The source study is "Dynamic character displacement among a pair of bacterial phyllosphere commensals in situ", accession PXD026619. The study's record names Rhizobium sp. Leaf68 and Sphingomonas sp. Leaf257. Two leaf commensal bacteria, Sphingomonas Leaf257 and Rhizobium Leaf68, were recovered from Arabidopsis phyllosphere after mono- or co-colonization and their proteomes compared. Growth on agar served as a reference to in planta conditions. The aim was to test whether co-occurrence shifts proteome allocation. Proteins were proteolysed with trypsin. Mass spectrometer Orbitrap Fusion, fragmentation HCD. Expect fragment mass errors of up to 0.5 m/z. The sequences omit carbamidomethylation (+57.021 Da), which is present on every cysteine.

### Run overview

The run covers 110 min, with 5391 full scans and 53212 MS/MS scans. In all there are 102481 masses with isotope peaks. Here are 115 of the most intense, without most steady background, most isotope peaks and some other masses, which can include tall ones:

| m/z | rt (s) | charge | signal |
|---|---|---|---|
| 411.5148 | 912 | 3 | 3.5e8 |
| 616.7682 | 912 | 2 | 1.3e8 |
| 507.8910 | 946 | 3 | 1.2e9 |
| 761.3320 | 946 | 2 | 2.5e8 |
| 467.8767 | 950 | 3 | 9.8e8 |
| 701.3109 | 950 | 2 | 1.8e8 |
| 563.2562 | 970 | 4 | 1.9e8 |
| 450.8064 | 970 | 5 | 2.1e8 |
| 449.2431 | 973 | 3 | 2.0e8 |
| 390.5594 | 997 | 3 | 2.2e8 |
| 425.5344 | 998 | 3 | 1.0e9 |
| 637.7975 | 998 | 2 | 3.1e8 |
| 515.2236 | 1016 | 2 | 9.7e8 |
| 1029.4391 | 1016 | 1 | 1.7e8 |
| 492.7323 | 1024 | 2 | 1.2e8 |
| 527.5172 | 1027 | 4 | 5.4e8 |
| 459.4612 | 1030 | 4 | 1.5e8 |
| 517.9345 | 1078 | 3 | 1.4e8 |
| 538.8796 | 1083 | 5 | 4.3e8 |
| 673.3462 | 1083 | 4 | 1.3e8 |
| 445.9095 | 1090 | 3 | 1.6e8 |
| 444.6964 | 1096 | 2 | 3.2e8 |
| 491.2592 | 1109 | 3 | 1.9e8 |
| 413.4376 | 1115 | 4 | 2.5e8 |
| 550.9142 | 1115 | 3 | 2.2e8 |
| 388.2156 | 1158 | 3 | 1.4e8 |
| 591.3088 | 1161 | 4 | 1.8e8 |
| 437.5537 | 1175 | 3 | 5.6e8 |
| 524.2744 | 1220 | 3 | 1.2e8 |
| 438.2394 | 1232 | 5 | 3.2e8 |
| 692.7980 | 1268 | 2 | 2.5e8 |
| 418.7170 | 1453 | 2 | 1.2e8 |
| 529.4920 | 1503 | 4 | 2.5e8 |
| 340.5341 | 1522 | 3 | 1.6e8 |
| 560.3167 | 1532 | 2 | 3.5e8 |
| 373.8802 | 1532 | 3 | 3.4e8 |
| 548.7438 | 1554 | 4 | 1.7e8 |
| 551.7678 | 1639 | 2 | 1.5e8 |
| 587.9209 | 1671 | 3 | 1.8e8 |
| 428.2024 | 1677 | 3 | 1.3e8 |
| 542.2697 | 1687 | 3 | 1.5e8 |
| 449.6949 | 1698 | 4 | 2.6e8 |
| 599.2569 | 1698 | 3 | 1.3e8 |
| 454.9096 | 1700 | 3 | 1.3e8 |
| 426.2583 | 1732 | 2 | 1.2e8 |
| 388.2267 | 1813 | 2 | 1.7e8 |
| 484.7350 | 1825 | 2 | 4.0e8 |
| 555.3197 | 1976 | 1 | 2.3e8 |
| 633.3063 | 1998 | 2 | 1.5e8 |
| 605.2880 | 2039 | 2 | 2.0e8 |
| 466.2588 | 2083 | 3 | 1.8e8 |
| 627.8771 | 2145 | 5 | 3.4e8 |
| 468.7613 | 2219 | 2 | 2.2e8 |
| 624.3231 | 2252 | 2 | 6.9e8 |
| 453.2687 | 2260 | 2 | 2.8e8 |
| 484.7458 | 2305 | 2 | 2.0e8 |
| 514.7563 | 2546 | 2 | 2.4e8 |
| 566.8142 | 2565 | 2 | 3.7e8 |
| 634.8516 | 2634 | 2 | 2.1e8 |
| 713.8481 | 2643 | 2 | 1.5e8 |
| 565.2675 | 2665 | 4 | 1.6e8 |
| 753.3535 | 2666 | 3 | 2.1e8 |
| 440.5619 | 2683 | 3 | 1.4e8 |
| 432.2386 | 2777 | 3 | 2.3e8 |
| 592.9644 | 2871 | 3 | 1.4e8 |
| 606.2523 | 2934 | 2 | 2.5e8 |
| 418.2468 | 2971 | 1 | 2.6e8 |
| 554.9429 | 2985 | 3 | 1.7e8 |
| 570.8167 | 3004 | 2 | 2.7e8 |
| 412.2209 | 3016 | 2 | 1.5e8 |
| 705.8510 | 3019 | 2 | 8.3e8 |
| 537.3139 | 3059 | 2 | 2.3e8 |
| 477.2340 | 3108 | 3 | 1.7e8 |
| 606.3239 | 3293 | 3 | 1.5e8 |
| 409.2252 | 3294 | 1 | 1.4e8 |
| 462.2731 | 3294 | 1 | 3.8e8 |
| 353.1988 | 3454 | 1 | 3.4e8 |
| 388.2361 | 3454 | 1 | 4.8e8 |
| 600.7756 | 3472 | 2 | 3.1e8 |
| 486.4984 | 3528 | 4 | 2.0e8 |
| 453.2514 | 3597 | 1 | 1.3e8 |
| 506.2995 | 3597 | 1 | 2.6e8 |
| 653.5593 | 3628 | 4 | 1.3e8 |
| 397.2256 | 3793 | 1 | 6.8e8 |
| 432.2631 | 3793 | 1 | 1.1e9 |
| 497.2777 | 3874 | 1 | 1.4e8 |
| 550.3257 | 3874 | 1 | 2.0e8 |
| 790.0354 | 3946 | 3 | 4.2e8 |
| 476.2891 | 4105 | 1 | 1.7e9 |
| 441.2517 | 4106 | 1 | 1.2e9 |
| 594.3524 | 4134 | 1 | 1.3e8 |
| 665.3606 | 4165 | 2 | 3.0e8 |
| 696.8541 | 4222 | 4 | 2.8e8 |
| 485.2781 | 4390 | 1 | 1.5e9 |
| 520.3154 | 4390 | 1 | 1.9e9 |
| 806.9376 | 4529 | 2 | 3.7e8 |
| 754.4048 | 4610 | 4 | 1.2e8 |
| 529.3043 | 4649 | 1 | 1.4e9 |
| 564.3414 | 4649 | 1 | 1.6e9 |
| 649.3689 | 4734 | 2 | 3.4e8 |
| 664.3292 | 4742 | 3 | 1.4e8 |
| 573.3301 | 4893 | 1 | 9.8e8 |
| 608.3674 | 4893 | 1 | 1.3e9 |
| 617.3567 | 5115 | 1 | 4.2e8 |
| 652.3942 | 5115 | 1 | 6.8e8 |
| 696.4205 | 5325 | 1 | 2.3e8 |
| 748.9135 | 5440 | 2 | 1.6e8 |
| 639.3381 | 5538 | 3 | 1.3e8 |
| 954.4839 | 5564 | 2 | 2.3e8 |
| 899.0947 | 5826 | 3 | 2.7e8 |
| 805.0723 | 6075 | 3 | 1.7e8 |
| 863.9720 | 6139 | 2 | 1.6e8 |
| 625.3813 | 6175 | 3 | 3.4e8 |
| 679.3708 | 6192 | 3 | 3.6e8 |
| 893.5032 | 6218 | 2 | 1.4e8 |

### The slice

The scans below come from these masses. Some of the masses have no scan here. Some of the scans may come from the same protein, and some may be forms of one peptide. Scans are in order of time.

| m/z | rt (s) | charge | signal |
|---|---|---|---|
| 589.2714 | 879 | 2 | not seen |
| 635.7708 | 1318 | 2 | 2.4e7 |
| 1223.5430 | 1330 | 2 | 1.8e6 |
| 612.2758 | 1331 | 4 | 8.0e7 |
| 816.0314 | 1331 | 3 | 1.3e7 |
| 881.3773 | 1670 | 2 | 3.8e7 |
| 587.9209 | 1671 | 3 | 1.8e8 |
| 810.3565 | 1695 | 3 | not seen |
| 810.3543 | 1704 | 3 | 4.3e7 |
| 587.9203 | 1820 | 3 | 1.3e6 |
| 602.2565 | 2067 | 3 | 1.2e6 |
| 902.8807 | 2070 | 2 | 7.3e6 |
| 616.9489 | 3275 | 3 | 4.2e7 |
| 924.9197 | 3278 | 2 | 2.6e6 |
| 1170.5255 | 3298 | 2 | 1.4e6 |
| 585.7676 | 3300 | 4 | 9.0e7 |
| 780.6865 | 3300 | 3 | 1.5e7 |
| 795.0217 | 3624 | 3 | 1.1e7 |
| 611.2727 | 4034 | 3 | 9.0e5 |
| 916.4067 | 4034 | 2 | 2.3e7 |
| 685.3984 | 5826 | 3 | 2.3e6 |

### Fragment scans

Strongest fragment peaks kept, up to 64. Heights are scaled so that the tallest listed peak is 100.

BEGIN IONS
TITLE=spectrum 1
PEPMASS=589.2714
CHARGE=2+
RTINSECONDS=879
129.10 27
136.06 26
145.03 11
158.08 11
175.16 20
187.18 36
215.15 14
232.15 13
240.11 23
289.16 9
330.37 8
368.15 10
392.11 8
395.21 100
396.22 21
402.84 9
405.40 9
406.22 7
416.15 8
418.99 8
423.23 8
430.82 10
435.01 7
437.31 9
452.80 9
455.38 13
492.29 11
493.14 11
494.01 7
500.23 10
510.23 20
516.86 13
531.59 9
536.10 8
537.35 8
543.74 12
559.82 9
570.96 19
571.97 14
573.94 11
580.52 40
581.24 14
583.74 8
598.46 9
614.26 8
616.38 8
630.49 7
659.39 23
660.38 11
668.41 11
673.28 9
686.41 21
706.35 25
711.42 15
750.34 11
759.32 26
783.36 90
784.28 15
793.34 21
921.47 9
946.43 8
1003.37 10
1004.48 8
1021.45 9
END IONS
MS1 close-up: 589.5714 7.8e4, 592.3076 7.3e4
Ranked matches:
- (-17.03)-QQQSGRDYGR - 0.99
From: DUF2171 domain-containing protein (N4G62_07690, A0ABU5LPN5, Sphingomonas sanguinis)
Explained peaks:
- y1, 175.16
- y2, 232.15
- y3, 395.21
- y4, 510.23
- b2, 240.11
- b3, 368.15
- b6, 668.41
- b7, 783.36
- b7^2, 392.11
- b8, 946.43
- b9, 1003.37
- y1-17, 158.08
- y2-17, 215.15
- y6-17, 706.35
- y7-17, 793.34
- y8-17, 921.47
- precursor-18^2, 580.52
- immonium Y, 136.06
- y3 iso1, 396.22
- b7 iso1, 784.28

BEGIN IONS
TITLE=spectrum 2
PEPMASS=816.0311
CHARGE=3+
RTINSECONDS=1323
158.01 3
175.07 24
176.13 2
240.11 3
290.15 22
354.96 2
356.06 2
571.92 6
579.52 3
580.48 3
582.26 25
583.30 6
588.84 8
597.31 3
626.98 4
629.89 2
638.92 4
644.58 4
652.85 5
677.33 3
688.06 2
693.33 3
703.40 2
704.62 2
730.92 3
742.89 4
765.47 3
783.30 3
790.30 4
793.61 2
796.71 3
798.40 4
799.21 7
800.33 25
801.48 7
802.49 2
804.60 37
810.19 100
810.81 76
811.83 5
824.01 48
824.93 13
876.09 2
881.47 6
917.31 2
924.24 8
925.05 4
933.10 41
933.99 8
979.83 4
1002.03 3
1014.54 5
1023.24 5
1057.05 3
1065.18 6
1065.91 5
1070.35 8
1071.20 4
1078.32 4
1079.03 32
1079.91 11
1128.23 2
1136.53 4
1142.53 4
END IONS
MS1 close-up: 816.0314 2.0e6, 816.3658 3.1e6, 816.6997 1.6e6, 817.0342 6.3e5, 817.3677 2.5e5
Ranked matches:
- QQQSGRDYGRQPQGYDYEDR - 0.99
From: DUF2171 domain-containing protein (N4G62_07690, A0ABU5LPN5, Sphingomonas sanguinis)
Explained peaks:
- y1, 175.07
- y2, 290.15
- y4, 582.26
- y7, 917.31
- y9, 1142.53
- y13^2, 824.01
- y14^2, 881.47
- b7, 800.33
- b10^2, 588.84
- b13^2, 765.47
- b16^2, 933.10
- b17^2, 1014.54
- b18^2, 1079.03
- b19^2, 1136.53
- b2-17, 240.11
- b7-17, 783.30
- precursor-18^3, 810.19
- y4 iso1, 583.30
- b7 iso1, 801.48

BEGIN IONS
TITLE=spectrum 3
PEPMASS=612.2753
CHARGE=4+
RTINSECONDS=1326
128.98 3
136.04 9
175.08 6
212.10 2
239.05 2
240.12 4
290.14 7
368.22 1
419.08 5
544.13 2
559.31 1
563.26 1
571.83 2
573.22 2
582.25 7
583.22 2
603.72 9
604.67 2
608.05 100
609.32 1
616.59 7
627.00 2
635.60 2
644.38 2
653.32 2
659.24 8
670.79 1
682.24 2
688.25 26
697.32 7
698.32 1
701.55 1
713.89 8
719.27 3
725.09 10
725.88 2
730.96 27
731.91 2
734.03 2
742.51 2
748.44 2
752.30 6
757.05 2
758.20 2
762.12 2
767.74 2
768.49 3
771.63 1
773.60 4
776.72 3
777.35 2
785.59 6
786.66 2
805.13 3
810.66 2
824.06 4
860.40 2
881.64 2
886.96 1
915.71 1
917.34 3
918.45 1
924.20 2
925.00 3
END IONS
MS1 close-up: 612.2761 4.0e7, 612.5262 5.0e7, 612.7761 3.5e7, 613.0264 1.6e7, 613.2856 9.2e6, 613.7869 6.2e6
Same neutral mass as scan 2, in a different charge state and at about the same time. Recurring here: that scan's y1, y2, y4, y7 and y13^2.
Ranked matches:
- QQQSGRDYGRQPQGYDYEDR - 0.99
From: DUF2171 domain-containing protein (N4G62_07690, A0ABU5LPN5, Sphingomonas sanguinis)
Explained peaks:
- y1, 175.08
- y2, 290.14
- y3, 419.08
- y4, 582.25
- y5, 697.32
- y7, 917.34
- y9^2, 571.83
- y11^2, 713.89
- y12^2, 742.51
- y13^2, 824.06
- y16^3, 659.24
- y17^3, 688.25
- y18^3, 730.96
- b2-17, 240.12
- y18-17^3 or y18-18^3, 725.09
- precursor-18^4, 608.05
- immonium Y, 136.04
- y4 iso1, 583.22
- y5 iso1, 698.32
- y7 iso1, 918.45

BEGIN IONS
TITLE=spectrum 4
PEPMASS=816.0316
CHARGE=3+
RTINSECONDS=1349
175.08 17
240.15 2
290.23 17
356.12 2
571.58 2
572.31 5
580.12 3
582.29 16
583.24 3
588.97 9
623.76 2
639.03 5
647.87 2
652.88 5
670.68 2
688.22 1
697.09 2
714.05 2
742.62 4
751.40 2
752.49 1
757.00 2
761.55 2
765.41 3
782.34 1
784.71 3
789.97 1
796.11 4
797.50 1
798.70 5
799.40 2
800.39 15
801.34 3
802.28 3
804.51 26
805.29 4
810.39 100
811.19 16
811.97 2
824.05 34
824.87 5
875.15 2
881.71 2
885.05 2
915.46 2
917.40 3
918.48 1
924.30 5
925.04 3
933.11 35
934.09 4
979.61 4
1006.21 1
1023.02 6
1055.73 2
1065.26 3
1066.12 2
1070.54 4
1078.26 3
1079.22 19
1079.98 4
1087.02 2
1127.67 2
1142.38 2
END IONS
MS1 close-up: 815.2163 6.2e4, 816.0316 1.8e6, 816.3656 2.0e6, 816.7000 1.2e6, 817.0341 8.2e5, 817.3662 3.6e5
Same neutral mass as scan 3, at another charge and at about the same time. Shared peaks include that scan's y1, y2, y4, y7, y12^2 and y13^2.
Ranked matches:
- QQQSGRDYGRQPQGYDYEDR - 0.99
From: DUF2171 domain-containing protein (N4G62_07690, A0ABU5LPN5, Sphingomonas sanguinis)
Explained peaks:
- y1, 175.08
- y2, 290.23
- y4, 582.29
- y7, 917.40
- y12^2, 742.62
- y13^2, 824.05
- y14^2, 881.71
- b7, 800.39
- b10^2, 588.97
- b11^2, 652.88
- b13^2, 765.41
- b16^2, 933.11
- b18^2, 1079.22
- precursor-18^3, 810.39
- y4 iso1, 583.24
- b7 iso1, 801.34
- y7 iso1, 918.48

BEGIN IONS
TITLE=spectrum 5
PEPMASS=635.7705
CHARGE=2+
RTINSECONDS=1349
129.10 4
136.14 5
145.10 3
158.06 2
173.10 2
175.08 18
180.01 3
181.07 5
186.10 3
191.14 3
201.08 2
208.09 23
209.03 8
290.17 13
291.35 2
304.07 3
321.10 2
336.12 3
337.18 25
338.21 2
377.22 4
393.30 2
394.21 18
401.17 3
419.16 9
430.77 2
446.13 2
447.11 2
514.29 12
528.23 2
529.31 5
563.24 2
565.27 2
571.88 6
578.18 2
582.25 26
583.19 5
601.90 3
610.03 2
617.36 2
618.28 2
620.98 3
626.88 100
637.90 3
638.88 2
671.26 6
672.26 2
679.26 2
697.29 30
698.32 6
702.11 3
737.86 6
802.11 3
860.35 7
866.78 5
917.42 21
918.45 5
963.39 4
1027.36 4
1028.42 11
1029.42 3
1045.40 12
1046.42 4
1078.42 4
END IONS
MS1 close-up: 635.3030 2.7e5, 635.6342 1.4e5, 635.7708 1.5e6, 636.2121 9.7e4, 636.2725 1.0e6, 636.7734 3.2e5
Relative to scan 2, the neutral mass is about 1175.55 Da lighter. The peaks in common include that scan's y1, y2, y4 and y7.
Ranked matches:
- QPQGYDYEDR - 0.99
From: DUF2171 domain-containing protein (N4G62_07690, A0ABU5LPN5, Sphingomonas sanguinis)
Explained peaks:
- y1, 175.08
- y2, 290.17
- y3, 419.16
- y4, 582.25
- y5, 697.29
- y6, 860.35
- y6^2, 430.77
- y7, 917.42
- y8, 1045.40
- y9^2, 571.88
- y1-17, 158.06
- y3-18, 401.17
- y4-17, 565.27
- y5-18, 679.26
- y8-18, 1027.36
- y8-17, 1028.42
- y8-18^2, 514.29
- b2-18, 208.09
- b3-18, 336.12
- b3-17, 337.18
- b4-18, 393.30
- b4-17, 394.21
- b6-18, 671.26
- b8-18, 963.39
- b9-18, 1078.42
- precursor-18^2, 626.88
- immonium Y, 136.14
- y4 iso1, 583.19
- y5 iso1, 698.32
- y7 iso1, 918.45
- y8-17 iso1, 1029.42
- y8 iso1, 1046.42

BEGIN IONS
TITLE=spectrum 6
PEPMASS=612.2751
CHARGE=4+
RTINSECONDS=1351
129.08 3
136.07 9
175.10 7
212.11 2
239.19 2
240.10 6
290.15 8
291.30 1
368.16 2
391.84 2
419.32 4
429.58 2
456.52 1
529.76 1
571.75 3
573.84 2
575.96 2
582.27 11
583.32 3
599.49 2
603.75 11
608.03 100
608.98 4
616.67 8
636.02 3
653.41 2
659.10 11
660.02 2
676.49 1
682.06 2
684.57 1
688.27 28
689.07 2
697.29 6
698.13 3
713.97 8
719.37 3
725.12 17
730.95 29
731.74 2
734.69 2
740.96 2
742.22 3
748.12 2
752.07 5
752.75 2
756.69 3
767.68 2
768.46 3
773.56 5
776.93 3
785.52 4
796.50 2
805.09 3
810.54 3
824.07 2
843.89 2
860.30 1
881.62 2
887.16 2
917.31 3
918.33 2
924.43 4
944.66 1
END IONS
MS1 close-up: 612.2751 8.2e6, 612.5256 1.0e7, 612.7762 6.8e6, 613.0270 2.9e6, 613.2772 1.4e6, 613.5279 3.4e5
Same neutral mass as scan 2, at another charge and at about the same time. Shared peaks include scan 2's y1, y2, y4, y7, y13^2 and y14^2.
Ranked matches:
- QQQSGRDYGRQPQGYDYEDR - 0.99
From: DUF2171 domain-containing protein (N4G62_07690, A0ABU5LPN5, Sphingomonas sanguinis)
Explained peaks:
- y1, 175.10
- y2, 290.15
- y3, 419.32
- y4, 582.27
- y5, 697.29
- y7, 917.31
- y9^2, 571.75
- y10^2, 636.02
- y13^2, 824.07
- y14^2, 881.62
- y16^3, 659.10
- y17^3, 688.27
- y18^3, 730.95
- b2-17, 240.10
- b3-17, 368.16
- b16-18^3 or b16-17^3, 616.67
- precursor-18^4, 608.03
- immonium Y, 136.07
- y4 iso1, 583.32
- y5 iso1, 698.13
- y7 iso1, 918.33

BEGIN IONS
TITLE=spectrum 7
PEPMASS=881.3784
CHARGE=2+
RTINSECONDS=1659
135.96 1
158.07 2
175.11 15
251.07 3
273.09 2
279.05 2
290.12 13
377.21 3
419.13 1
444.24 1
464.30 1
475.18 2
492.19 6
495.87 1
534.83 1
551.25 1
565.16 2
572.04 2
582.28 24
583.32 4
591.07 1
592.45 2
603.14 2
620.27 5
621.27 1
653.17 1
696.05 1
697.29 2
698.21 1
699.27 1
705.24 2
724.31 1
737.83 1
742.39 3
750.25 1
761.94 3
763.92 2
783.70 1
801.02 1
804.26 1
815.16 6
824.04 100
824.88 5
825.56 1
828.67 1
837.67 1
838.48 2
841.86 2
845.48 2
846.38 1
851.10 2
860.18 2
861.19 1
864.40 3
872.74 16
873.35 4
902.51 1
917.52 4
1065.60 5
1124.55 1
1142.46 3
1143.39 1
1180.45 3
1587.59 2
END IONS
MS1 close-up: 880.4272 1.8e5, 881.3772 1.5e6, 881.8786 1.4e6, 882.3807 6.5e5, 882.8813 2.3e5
Against scan 5, the neutral mass is about 491.22 Da heavier. Recurring here: that scan's y1, y2, y3, y4, y5 and y7.
Ranked matches:
- DYGRQPQGYDYEDR - 0.99
From: DUF2171 domain-containing protein (N4G62_07690, A0ABU5LPN5, Sphingomonas sanguinis)
Explained peaks:
- y1, 175.11
- y2, 290.12
- y3, 419.13
- y4, 582.28
- y5, 697.29
- y7, 917.52
- y9, 1142.46
- y12^2, 742.39
- y13^2, 824.04
- b4, 492.19
- b5, 620.27
- b9, 1065.60
- b10, 1180.45
- b13, 1587.59
- y1-17, 158.07
- b4-17, 475.18
- b5-17, 603.14
- a2, 251.07
- y4 iso1, 583.32
- b5 iso1, 621.27
- y9 iso1, 1143.39

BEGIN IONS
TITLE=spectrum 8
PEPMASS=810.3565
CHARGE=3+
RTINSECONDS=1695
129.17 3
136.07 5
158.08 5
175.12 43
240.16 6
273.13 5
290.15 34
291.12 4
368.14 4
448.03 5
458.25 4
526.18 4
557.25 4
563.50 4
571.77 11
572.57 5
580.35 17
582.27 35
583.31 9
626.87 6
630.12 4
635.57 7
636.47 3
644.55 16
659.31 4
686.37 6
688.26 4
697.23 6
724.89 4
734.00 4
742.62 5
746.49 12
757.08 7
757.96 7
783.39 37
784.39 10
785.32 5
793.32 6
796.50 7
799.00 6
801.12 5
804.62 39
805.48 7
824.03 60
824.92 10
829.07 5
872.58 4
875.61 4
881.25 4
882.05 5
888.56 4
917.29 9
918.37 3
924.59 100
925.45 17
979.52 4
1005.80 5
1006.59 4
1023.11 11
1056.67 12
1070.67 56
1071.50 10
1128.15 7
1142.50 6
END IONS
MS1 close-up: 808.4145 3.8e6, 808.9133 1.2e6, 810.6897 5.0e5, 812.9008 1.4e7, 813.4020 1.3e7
Compared with scan 6, this peptide measures about 17.02 Da lighter. The peaks in common include scan 6's y1, y2, y4, y5, y7 and y13^2.
Ranked matches:
- (-17.03)-QQQSGRDYGRQPQGYDYEDR - 0.99
From: DUF2171 domain-containing protein (N4G62_07690, A0ABU5LPN5, Sphingomonas sanguinis)
Explained peaks:
- y1, 175.12
- y2, 290.15
- y4, 582.27
- y5, 697.23
- y7, 917.29
- y9, 1142.50
- y13^2, 824.03
- b2, 240.16
- b3, 368.14
- b7, 783.39
- b10^2, 580.35
- b11^2, 644.55
- b13^2, 757.08
- b16^2, 924.59
- b18^2, 1070.67
- b19^2, 1128.15
- y1-17, 158.08
- y2-17, 273.13
- b19-18^3, 746.49
- precursor-18^3, 804.62
- immonium Y, 136.07
- y4 iso1, 583.31
- b7 iso1, 784.39

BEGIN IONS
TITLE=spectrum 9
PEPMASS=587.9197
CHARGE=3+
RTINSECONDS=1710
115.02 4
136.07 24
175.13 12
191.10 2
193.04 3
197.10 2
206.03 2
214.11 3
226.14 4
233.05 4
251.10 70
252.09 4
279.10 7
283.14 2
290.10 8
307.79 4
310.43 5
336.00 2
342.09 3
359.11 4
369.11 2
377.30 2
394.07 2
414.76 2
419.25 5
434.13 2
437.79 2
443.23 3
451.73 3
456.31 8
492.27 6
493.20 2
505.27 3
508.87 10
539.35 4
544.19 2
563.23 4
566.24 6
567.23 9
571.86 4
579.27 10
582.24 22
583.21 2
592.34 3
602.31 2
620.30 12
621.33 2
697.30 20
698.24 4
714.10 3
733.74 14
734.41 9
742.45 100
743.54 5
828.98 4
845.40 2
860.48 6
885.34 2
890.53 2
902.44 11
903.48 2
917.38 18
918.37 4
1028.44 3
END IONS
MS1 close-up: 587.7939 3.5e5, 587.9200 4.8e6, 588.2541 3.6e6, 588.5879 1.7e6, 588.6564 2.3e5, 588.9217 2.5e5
The same neutral mass as scan 7, at another charge. Shared peaks include scan 7's b5, y1, y2, y3, y4, y5, y7 and y12^2.
Ranked matches:
- DYGRQPQGYDYEDR - 0.99
From: DUF2171 domain-containing protein (N4G62_07690, A0ABU5LPN5, Sphingomonas sanguinis)
Explained peaks:
- y1, 175.13
- y2, 290.10
- y3, 419.25
- y4, 582.24
- y5, 697.30
- y6, 860.48
- y7, 917.38
- y9^2, 571.86
- y12^2, 742.45
- b2, 279.10
- b3, 336.00
- b4, 492.27
- b5, 620.30
- b7, 845.40
- b8, 902.44
- b8^2, 451.73
- y8-17, 1028.44
- a2, 251.10
- a5, 592.34
- immonium Y, 136.07
- b4 iso1, 493.20
- y4 iso1, 583.21
- b5 iso1, 621.33
- y5 iso1, 698.24
- b8 iso1, 903.48
- y7 iso1, 918.37

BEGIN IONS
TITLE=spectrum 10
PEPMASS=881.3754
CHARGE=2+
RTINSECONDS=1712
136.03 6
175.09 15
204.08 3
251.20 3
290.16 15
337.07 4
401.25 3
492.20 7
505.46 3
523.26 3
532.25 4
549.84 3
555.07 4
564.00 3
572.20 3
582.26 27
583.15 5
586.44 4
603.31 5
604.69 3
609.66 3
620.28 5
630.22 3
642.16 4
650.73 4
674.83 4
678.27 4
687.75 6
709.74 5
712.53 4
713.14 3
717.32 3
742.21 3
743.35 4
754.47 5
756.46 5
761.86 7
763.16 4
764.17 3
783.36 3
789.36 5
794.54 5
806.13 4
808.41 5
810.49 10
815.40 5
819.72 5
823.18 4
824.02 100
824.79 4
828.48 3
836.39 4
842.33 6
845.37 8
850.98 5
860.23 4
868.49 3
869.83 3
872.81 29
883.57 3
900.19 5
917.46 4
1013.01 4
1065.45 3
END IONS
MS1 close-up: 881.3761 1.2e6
Same neutral mass as scan 9, at another charge and at about the same time. The peaks in common include that scan's b4, b5, b7, y1, y2 and y4.
Ranked matches:
- DYGRQPQGYDYEDR - 0.99
From: DUF2171 domain-containing protein (N4G62_07690, A0ABU5LPN5, Sphingomonas sanguinis)
Explained peaks:
- y1, 175.09
- y2, 290.16
- y4, 582.26
- y13^2, 824.02
- b4, 492.20
- b5, 620.28
- b6, 717.32
- b7, 845.37
- b9, 1065.45
- y3-18, 401.25
- y6-18, 842.33
- b5-17, 603.31
- immonium Y, 136.03
- y4 iso1, 583.15

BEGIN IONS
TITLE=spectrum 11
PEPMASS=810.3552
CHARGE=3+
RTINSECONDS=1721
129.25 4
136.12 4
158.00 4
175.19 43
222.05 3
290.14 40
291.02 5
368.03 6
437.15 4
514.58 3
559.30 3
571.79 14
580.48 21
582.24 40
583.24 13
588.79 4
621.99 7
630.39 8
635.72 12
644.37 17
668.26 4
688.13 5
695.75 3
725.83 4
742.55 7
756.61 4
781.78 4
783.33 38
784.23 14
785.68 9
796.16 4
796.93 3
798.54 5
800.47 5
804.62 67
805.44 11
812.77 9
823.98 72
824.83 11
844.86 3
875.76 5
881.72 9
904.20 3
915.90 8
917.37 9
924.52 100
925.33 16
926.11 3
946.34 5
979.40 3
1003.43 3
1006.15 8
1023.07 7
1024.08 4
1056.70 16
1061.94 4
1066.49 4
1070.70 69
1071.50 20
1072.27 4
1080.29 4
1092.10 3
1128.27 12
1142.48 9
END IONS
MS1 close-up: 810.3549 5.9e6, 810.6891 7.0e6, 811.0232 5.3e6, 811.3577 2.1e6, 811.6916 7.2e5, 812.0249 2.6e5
Same precursor as scan 8 and at about the same time. Shared peaks include that scan's b18^2, b19^2, y1, y2, y4, y7, y9 and y13^2.
Ranked matches:
- (-17.03)-QQQSGRDYGRQPQGYDYEDR - 0.99
From: DUF2171 domain-containing protein (N4G62_07690, A0ABU5LPN5, Sphingomonas sanguinis)
Explained peaks:
- y1, 175.19
- y2, 290.14
- y4, 582.24
- y7, 917.37
- y9, 1142.48
- y10^2, 635.72
- y12^2, 742.55
- y13^2, 823.98
- y14^2, 881.72
- b3, 368.03
- b6, 668.26
- b7, 783.33
- b8, 946.34
- b9, 1003.43
- b10^2, 580.48
- b11^2, 644.37
- b14^2, 785.68
- b16^2, 924.52
- b17^2, 1006.15
- b18^2, 1070.70
- b19^2, 1128.27
- b2-18, 222.05
- b4-18, 437.15
- precursor-18^3, 804.62
- immonium Y, 136.12
- y4 iso1, 583.24
- b7 iso1, 784.23

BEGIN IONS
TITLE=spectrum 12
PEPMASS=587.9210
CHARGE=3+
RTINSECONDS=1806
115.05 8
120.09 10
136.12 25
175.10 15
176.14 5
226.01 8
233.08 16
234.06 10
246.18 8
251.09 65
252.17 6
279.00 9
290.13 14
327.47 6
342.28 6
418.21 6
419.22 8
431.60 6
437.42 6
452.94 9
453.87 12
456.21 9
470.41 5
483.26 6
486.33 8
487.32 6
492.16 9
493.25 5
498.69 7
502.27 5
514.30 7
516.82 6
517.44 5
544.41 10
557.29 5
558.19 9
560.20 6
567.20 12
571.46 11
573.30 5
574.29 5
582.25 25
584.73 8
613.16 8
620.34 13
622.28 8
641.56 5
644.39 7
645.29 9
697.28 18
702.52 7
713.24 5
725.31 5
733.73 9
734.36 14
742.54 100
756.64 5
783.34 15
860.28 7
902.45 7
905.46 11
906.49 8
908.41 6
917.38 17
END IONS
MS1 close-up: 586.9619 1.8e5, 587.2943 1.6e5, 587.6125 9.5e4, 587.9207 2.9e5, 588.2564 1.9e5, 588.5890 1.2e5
The same neutral mass as scan 7, in a different charge state, but 2 min later. Recurring here: that scan's b5, y1, y2, y3, y4, y5, y7 and y12^2.
Ranked matches:
- DYGRQPQGYDYEDR - 0.99
From: DUF2171 domain-containing protein (N4G62_07690, A0ABU5LPN5, Sphingomonas sanguinis)
Explained peaks:
- y1, 175.10
- y2, 290.13
- y3, 419.22
- y4, 582.25
- y5, 697.28
- y6, 860.28
- y7, 917.38
- y12^2, 742.54
- b2, 279.00
- b4, 492.16
- b5, 620.34
- b8, 902.45
- a2, 251.09
- immonium Y, 136.12

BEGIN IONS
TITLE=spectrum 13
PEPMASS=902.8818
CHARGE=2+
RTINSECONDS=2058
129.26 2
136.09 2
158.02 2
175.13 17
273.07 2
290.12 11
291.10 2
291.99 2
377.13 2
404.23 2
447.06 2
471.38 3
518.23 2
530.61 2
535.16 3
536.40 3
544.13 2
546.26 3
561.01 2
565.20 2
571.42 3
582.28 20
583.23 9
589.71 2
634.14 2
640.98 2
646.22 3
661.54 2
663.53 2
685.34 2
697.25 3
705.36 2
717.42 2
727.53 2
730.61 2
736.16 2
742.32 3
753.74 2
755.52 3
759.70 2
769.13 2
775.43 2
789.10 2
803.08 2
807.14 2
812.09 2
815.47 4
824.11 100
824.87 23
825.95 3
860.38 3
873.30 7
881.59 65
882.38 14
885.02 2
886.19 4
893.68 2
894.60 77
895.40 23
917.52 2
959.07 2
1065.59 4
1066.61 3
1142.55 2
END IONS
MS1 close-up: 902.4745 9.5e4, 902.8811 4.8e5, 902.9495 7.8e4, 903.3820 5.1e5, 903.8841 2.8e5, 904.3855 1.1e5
Compared with scan 7, the neutral mass is about 43.01 Da heavier. Shared peaks include scan 7's y1, y2, y4, y5, y9 and y13^2. Shifted by that mass: that scan's b4 to 535.16.
Ranked matches:
- (+43.01)-DYGRQPQGYDYEDR - 0.90
From: DUF2171 domain-containing protein (N4G62_07690, A0ABU5LPN5, Sphingomonas sanguinis)
Explained peaks:
- y1, 175.13
- y2, 290.12
- y4, 582.28
- y5, 697.25
- y6, 860.38
- y9, 1142.55
- y13^2, 824.11
- b4, 535.16
- b4-17, 518.23
- b5-17, 646.22
- immonium Y, 136.09
- y4 iso1, 583.23

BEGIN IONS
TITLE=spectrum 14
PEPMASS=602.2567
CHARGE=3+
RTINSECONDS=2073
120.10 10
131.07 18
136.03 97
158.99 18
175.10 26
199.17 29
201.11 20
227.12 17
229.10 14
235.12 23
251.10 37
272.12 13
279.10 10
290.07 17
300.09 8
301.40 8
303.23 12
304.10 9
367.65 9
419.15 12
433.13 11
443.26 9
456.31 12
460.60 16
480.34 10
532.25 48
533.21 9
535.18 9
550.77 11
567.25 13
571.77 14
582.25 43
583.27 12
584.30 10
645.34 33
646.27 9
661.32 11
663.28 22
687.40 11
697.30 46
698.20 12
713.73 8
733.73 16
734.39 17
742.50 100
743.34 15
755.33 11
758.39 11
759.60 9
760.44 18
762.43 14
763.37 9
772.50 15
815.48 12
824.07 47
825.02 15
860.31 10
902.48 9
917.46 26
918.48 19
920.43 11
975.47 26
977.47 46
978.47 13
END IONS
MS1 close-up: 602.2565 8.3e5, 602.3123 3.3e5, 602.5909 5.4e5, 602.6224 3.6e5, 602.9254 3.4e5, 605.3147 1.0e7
Same neutral mass as scan 13, in a different charge state and at about the same time. Recurring here: that scan's b4, y1, y2, y4, y5, y6 and y13^2.
Ranked matches:
- (+43.01)-DYGRQPQGYDYEDR - 0.85
From: DUF2171 domain-containing protein (N4G62_07690, A0ABU5LPN5, Sphingomonas sanguinis)
Explained peaks:
- y1, 175.10
- y2, 290.07
- y3, 419.15
- y4, 582.25
- y5, 697.30
- y6, 860.31
- y7, 917.46
- y9^2, 571.77
- y11^2, 713.73
- y12^2, 742.50
- y13^2, 824.07
- b1, 158.99
- b4, 535.18
- b5, 663.28
- b12^2, 758.39
- y2-18, 272.12
- b5-18, 645.34
- a1, 131.07
- immonium Y, 136.03
- y4 iso1, 583.27
- y5 iso1, 698.20
- y7 iso1, 918.48

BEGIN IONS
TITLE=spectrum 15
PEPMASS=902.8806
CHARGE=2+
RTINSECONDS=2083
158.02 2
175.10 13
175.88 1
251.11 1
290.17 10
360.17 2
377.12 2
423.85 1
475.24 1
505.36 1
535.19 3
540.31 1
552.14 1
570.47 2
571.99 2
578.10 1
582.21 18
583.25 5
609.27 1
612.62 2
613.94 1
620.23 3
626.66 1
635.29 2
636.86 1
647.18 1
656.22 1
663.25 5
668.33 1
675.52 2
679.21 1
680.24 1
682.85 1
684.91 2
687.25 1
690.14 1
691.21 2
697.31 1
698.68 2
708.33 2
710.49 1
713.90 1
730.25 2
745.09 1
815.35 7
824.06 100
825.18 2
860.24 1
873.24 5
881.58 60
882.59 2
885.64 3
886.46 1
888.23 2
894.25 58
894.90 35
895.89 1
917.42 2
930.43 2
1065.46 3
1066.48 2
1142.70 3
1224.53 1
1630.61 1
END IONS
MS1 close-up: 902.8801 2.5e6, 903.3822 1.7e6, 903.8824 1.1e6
The same neutral mass as scan 14, at another charge and at about the same time. Recurring here: that scan's b4, b5, y1, y2, y4 and y13^2.
Ranked matches:
- (+43.01)-DYGRQPQGYDYEDR - 0.90
From: DUF2171 domain-containing protein (N4G62_07690, A0ABU5LPN5, Sphingomonas sanguinis)
Explained peaks:
- y1, 175.10
- y2, 290.17
- y4, 582.21
- y13^2, 824.06
- b4, 535.19
- b5, 663.25
- b13, 1630.61
- b11-18^2, 684.91
- a5, 635.29
- precursor-18^2, 894.25
- y4 iso1, 583.25

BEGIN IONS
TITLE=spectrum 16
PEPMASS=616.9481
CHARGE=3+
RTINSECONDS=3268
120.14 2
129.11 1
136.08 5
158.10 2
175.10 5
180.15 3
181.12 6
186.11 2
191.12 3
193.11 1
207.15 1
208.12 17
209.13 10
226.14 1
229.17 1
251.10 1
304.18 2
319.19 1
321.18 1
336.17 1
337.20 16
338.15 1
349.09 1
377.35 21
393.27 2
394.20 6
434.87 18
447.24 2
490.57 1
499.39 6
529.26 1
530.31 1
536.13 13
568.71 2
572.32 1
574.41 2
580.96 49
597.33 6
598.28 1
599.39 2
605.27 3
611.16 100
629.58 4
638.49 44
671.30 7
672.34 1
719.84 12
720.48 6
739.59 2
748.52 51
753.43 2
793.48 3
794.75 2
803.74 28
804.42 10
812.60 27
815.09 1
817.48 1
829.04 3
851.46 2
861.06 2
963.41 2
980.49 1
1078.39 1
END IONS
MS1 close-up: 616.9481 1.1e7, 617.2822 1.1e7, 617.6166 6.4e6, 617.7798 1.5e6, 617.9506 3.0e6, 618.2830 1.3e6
Ranked matches:
- QPQGYDYEDRGFFAR - 0.99
From: DUF2171 domain-containing protein (N4G62_07690, A0ABU5LPN5, Sphingomonas sanguinis)
Explained peaks:
- y1, 175.10
- y5, 597.33
- y6^2, 377.35
- y7^2, 434.87
- y9^2, 580.96
- y10^2, 638.49
- y12^2, 748.52
- y13^2, 812.60
- y7-17, 851.46
- y13-18^3, 536.13
- b2-18, 208.12
- b3-17, 337.20
- b4-17, 394.20
- b6-18, 671.30
- b8-18, 963.41
- b13-18^2, 793.48
- b14-18^2, 829.04
- y11^2 or b12-18^2, 719.84
- y13-18^2 or y13-17^2, 803.74
- precursor-18^3, 611.16
- immonium Y, 136.08
- y5 iso1, 598.28
- b6-18 iso1, 672.34

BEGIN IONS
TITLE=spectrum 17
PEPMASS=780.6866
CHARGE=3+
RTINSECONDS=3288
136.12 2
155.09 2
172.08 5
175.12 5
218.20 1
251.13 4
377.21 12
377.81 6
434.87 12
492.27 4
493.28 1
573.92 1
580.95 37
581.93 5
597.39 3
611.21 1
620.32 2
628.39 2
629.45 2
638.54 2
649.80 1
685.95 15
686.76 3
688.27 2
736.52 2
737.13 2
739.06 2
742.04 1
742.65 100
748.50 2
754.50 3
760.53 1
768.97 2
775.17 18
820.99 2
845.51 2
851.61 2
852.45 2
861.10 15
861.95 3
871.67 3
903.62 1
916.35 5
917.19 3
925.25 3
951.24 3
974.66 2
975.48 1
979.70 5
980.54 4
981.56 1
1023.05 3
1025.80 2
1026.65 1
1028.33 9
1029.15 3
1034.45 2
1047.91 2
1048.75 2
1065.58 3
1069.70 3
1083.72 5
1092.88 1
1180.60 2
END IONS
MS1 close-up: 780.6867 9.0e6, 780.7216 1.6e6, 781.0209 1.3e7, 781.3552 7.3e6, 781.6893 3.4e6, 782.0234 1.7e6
Relative to scan 16, this peptide measures about 491.22 Da heavier. Recurring here: scan 16's y1, y5, y6^2, y7^2, y9^2 and y12^2.
Ranked matches:
- DYGRQPQGYDYEDRGFFAR - 0.99
From: DUF2171 domain-containing protein (N4G62_07690, A0ABU5LPN5, Sphingomonas sanguinis)
Explained peaks:
- y1, 175.12
- y5, 597.39
- y6^2, 377.21
- y7^2, 434.87
- y9^2, 580.95
- y12^2, 748.50
- y14^2, 861.10
- y15^2, 925.25
- y17^3, 688.27
- y18^3, 742.65
- b4, 492.27
- b5, 620.32
- b9, 1065.58
- b10, 1180.60
- b16^2, 974.66
- b18^2, 1083.72
- a2, 251.13
- precursor-18^3, 775.17
- immonium Y, 136.12
- b4 iso1, 493.28

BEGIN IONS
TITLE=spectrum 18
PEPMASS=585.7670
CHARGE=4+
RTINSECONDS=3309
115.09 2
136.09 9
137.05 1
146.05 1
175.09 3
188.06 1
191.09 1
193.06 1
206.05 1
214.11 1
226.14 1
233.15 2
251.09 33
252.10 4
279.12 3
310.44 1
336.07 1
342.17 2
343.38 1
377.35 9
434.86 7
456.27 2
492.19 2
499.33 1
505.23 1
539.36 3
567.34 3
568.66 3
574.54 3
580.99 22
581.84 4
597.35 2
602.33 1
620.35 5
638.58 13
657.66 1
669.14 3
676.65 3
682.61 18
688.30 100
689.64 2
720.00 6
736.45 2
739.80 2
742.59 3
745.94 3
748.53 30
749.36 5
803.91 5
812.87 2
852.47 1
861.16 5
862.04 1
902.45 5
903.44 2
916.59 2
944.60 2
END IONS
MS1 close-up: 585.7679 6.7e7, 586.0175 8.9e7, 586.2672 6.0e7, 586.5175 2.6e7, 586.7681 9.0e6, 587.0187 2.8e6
Same neutral mass as scan 17, in a different charge state and at about the same time. The peaks in common include scan 17's y1, y6^2, y7^2, y9^2, y12^2, y14^2, y17^3 and y18^3.
Ranked matches:
- DYGRQPQGYDYEDRGFFAR - 0.99
From: DUF2171 domain-containing protein (N4G62_07690, A0ABU5LPN5, Sphingomonas sanguinis)
Explained peaks:
- y1, 175.09
- y6^2, 377.35
- y7^2, 434.86
- y9^2, 580.99
- y10^2, 638.58
- y11^2, 720.00
- y12^2, 748.53
- y14^2, 861.16
- y16^3, 669.14
- y17^3, 688.30
- y18^3, 742.59
- b2, 279.12
- b5, 620.35
- b8, 902.45
- a2, 251.09
- immonium Y, 136.09
- b8 iso1, 903.44

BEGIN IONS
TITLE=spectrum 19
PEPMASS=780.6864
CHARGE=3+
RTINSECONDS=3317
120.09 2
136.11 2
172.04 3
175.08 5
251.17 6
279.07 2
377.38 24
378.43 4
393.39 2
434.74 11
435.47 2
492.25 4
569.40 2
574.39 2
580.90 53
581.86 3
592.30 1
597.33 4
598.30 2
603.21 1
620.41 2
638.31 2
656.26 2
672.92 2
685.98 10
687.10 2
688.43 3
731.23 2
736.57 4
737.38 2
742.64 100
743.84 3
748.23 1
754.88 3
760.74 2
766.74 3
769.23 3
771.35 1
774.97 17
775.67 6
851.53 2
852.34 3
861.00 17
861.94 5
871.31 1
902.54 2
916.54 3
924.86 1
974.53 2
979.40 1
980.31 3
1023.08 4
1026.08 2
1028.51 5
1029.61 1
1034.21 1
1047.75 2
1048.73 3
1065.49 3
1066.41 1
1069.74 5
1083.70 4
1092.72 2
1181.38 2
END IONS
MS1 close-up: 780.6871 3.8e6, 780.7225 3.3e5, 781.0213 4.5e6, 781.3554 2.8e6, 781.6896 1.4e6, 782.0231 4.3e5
The same precursor as scan 17 and at about the same time. Recurring here: scan 17's b18^2, y1, y5, y6^2, y7^2, y9^2, y14^2 and y18^3.
Ranked matches:
- DYGRQPQGYDYEDRGFFAR - 0.99
From: DUF2171 domain-containing protein (N4G62_07690, A0ABU5LPN5, Sphingomonas sanguinis)
Explained peaks:
- y1, 175.08
- y5, 597.33
- y6^2, 377.38
- y7^2, 434.74
- y9^2, 580.90
- y14^2, 861.00
- y18^3, 742.64
- b2, 279.07
- b4, 492.25
- b5, 620.41
- b8, 902.54
- b9, 1065.49
- b18^2, 1083.70
- a2, 251.17
- precursor-18^3, 774.97
- immonium Y, 136.11
- y5 iso1, 598.30
- b9 iso1, 1066.41

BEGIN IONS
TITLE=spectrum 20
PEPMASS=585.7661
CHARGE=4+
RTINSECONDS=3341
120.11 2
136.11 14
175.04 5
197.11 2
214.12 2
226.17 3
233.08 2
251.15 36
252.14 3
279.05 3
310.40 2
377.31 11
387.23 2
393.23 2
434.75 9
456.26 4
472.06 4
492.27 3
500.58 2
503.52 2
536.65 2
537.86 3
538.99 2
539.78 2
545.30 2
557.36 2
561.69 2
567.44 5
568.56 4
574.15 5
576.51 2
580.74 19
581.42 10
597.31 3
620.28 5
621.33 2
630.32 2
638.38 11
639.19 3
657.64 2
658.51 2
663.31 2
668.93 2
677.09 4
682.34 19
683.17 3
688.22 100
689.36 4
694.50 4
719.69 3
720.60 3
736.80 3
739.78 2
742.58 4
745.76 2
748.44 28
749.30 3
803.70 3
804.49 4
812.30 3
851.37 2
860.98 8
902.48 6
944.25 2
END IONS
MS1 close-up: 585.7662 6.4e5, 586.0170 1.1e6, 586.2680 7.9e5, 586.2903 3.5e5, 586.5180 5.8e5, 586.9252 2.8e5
The same neutral mass as scan 19, at another charge and at about the same time. Recurring here: that scan's b5, b8, y1, y5, y6^2, y7^2, y9^2 and y14^2.
Ranked matches:
- DYGRQPQGYDYEDRGFFAR - 0.99
From: DUF2171 domain-containing protein (N4G62_07690, A0ABU5LPN5, Sphingomonas sanguinis)
Explained peaks:
- y1, 175.04
- y3, 393.23
- y5, 597.31
- y6^2, 377.31
- y7^2, 434.75
- y9^2, 580.74
- y10^2, 638.38
- y12^2, 748.44
- y13^2, 812.30
- y14^2, 860.98
- y17^3, 688.22
- b2, 279.05
- b4, 492.27
- b5, 620.28
- b8, 902.48
- a2, 251.15
- y17-18^3 or y17-17^3, 682.34
- immonium F, 120.11
- immonium Y, 136.11
- b5 iso1, 621.33

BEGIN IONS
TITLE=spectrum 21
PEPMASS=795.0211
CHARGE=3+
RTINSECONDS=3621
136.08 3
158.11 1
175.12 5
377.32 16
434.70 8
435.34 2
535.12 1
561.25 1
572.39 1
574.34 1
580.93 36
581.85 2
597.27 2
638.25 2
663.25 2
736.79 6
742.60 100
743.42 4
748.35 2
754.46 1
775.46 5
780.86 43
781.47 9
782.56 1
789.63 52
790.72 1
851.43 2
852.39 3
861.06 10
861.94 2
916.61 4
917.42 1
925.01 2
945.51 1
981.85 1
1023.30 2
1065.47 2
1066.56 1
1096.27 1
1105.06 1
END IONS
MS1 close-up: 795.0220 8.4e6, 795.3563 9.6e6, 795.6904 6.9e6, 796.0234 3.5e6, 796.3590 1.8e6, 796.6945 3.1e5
Compared with scan 18, the neutral mass is about 43.00 Da heavier. Shared peaks include scan 18's y1, y6^2, y7^2, y9^2, y12^2, y14^2 and y18^3. Shifted by that mass: scan 18's b5 to 663.25.
Ranked matches:
- (+43.01)-DYGRQPQGYDYEDRGFFAR - 0.70
From: DUF2171 domain-containing protein (N4G62_07690, A0ABU5LPN5, Sphingomonas sanguinis), if the peptide is right
Explained peaks:
- y1, 175.12
- y6^2, 377.32
- y7^2, 434.70
- y9^2, 580.93
- y12^2, 748.35
- y14^2, 861.06
- y18^3, 742.60
- b5, 663.25
- y7-17, 851.43
- immonium Y, 136.08

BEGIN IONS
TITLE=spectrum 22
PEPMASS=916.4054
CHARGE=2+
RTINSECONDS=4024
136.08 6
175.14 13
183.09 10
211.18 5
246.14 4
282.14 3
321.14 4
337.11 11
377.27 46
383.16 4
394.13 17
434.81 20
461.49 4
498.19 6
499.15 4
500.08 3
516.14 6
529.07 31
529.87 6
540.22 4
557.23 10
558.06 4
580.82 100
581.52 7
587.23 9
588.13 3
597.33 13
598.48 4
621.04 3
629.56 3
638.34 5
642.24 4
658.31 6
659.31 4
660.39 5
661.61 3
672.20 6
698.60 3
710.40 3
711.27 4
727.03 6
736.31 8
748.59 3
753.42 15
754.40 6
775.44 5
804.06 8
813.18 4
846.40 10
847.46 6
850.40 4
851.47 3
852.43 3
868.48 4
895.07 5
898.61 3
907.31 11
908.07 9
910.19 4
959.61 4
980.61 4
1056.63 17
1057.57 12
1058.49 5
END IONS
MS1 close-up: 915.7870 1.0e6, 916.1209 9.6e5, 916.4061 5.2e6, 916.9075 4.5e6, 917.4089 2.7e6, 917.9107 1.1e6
Relative to scan 16, this peptide measures about 17.03 Da lighter. Recurring here: that scan's y1, y5, y7^2 and y9^2.
Ranked matches:
- (-17.03)-QPQGYDYEDRGFFAR - 0.99
From: DUF2171 domain-containing protein (N4G62_07690, A0ABU5LPN5, Sphingomonas sanguinis)
Explained peaks:
- y1, 175.14
- y2, 246.14
- y5, 597.33
- y6, 753.42
- y7, 868.48
- y7^2, 434.81
- y9^2, 580.82
- b3, 337.11
- b4, 394.13
- b5, 557.23
- b6, 672.20
- y6-17, 736.31
- y7-18, 850.40
- b4-17, 377.27
- precursor-18^2, 907.31
- immonium Y, 136.08
- b5 iso1, 558.06
- y5 iso1, 598.48
- y6 iso1, 754.40

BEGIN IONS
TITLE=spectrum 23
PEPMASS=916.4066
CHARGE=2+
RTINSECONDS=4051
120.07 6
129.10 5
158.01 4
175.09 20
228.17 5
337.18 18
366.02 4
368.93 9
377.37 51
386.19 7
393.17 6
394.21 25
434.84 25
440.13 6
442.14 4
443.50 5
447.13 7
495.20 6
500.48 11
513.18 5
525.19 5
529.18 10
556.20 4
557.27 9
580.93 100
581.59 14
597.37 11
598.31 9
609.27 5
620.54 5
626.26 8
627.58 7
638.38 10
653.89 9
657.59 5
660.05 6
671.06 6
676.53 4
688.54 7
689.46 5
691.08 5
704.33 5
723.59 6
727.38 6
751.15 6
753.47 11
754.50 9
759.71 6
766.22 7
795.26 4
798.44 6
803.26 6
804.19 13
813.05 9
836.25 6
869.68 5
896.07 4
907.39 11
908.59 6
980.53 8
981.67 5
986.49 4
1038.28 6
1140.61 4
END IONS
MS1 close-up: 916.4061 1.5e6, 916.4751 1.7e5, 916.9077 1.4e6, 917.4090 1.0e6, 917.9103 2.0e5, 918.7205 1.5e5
The same precursor as scan 22 and at about the same time. The peaks in common include scan 22's b3, b4, b5, y1, y5, y6, y7^2 and y9^2.
Ranked matches:
- (-17.03)-QPQGYDYEDRGFFAR - 0.99
From: DUF2171 domain-containing protein (N4G62_07690, A0ABU5LPN5, Sphingomonas sanguinis)
Explained peaks:
- y1, 175.09
- y3, 393.17
- y5, 597.37
- y6, 753.47
- y7^2, 434.84
- y9^2, 580.93
- y10^2, 638.38
- b3, 337.18
- b4, 394.21
- b5, 557.27
- y2-18, 228.17
- y8-17, 980.53
- b4-17, 377.37
- a5, 529.18
- precursor-18^2, 907.39
- immonium F, 120.07
- y8-17 iso1, 981.67

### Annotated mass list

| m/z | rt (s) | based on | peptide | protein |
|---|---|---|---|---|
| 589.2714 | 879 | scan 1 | (-17.03)-QQQSGRDYGR | DUF2171 domain-containing protein (A0ABU5LPN5) |
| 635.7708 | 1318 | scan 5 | QPQGYDYEDR | DUF2171 domain-containing protein (A0ABU5LPN5) |
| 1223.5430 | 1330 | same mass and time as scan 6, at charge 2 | QQQSGRDYGRQPQGYDYEDR | DUF2171 domain-containing protein (A0ABU5LPN5) |
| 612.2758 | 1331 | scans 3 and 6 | QQQSGRDYGRQPQGYDYEDR | DUF2171 domain-containing protein (A0ABU5LPN5) |
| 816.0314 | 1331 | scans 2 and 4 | QQQSGRDYGRQPQGYDYEDR | DUF2171 domain-containing protein (A0ABU5LPN5) |
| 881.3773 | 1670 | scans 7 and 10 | DYGRQPQGYDYEDR | DUF2171 domain-containing protein (A0ABU5LPN5) |
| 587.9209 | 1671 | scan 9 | DYGRQPQGYDYEDR | DUF2171 domain-containing protein (A0ABU5LPN5) |
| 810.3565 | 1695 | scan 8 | (-17.03)-QQQSGRDYGRQPQGYDYEDR | DUF2171 domain-containing protein (A0ABU5LPN5) |
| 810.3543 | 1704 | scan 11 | (-17.03)-QQQSGRDYGRQPQGYDYEDR | DUF2171 domain-containing protein (A0ABU5LPN5) |
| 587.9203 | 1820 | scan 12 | DYGRQPQGYDYEDR | DUF2171 domain-containing protein (A0ABU5LPN5) |
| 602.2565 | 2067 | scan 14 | (+43.01)-DYGRQPQGYDYEDR | DUF2171 domain-containing protein (A0ABU5LPN5) |
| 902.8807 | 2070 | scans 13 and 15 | (+43.01)-DYGRQPQGYDYEDR | DUF2171 domain-containing protein (A0ABU5LPN5) |
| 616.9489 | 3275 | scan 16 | QPQGYDYEDRGFFAR | DUF2171 domain-containing protein (A0ABU5LPN5) |
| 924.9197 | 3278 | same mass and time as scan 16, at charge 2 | QPQGYDYEDRGFFAR | DUF2171 domain-containing protein (A0ABU5LPN5) |
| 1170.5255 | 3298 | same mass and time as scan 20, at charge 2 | DYGRQPQGYDYEDRGFFAR | DUF2171 domain-containing protein (A0ABU5LPN5) |
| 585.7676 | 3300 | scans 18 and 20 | DYGRQPQGYDYEDRGFFAR | DUF2171 domain-containing protein (A0ABU5LPN5) |
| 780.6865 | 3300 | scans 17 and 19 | DYGRQPQGYDYEDRGFFAR | DUF2171 domain-containing protein (A0ABU5LPN5) |
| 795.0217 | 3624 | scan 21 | (+43.01)-DYGRQPQGYDYEDRGFFAR (uncertain) | DUF2171 domain-containing protein (A0ABU5LPN5), if the peptide is right |
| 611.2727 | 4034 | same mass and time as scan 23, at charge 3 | (-17.03)-QPQGYDYEDRGFFAR | DUF2171 domain-containing protein (A0ABU5LPN5) |
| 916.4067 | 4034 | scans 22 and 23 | (-17.03)-QPQGYDYEDRGFFAR | DUF2171 domain-containing protein (A0ABU5LPN5) |
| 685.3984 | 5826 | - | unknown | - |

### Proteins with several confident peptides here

- Scans 1, 2, 3, 4, 5, 6, 7, 8, 9, 10, 11, 12, 13, 14, 15, 16, 17, 18, 19, 20, 22 and 23: 6 peptides of DUF2171 domain-containing protein (N4G62_07690, A0ABU5LPN5, Sphingomonas sanguinis). These scans cover residues 174-198 of its 433 residues. Scan 21 may belong here too.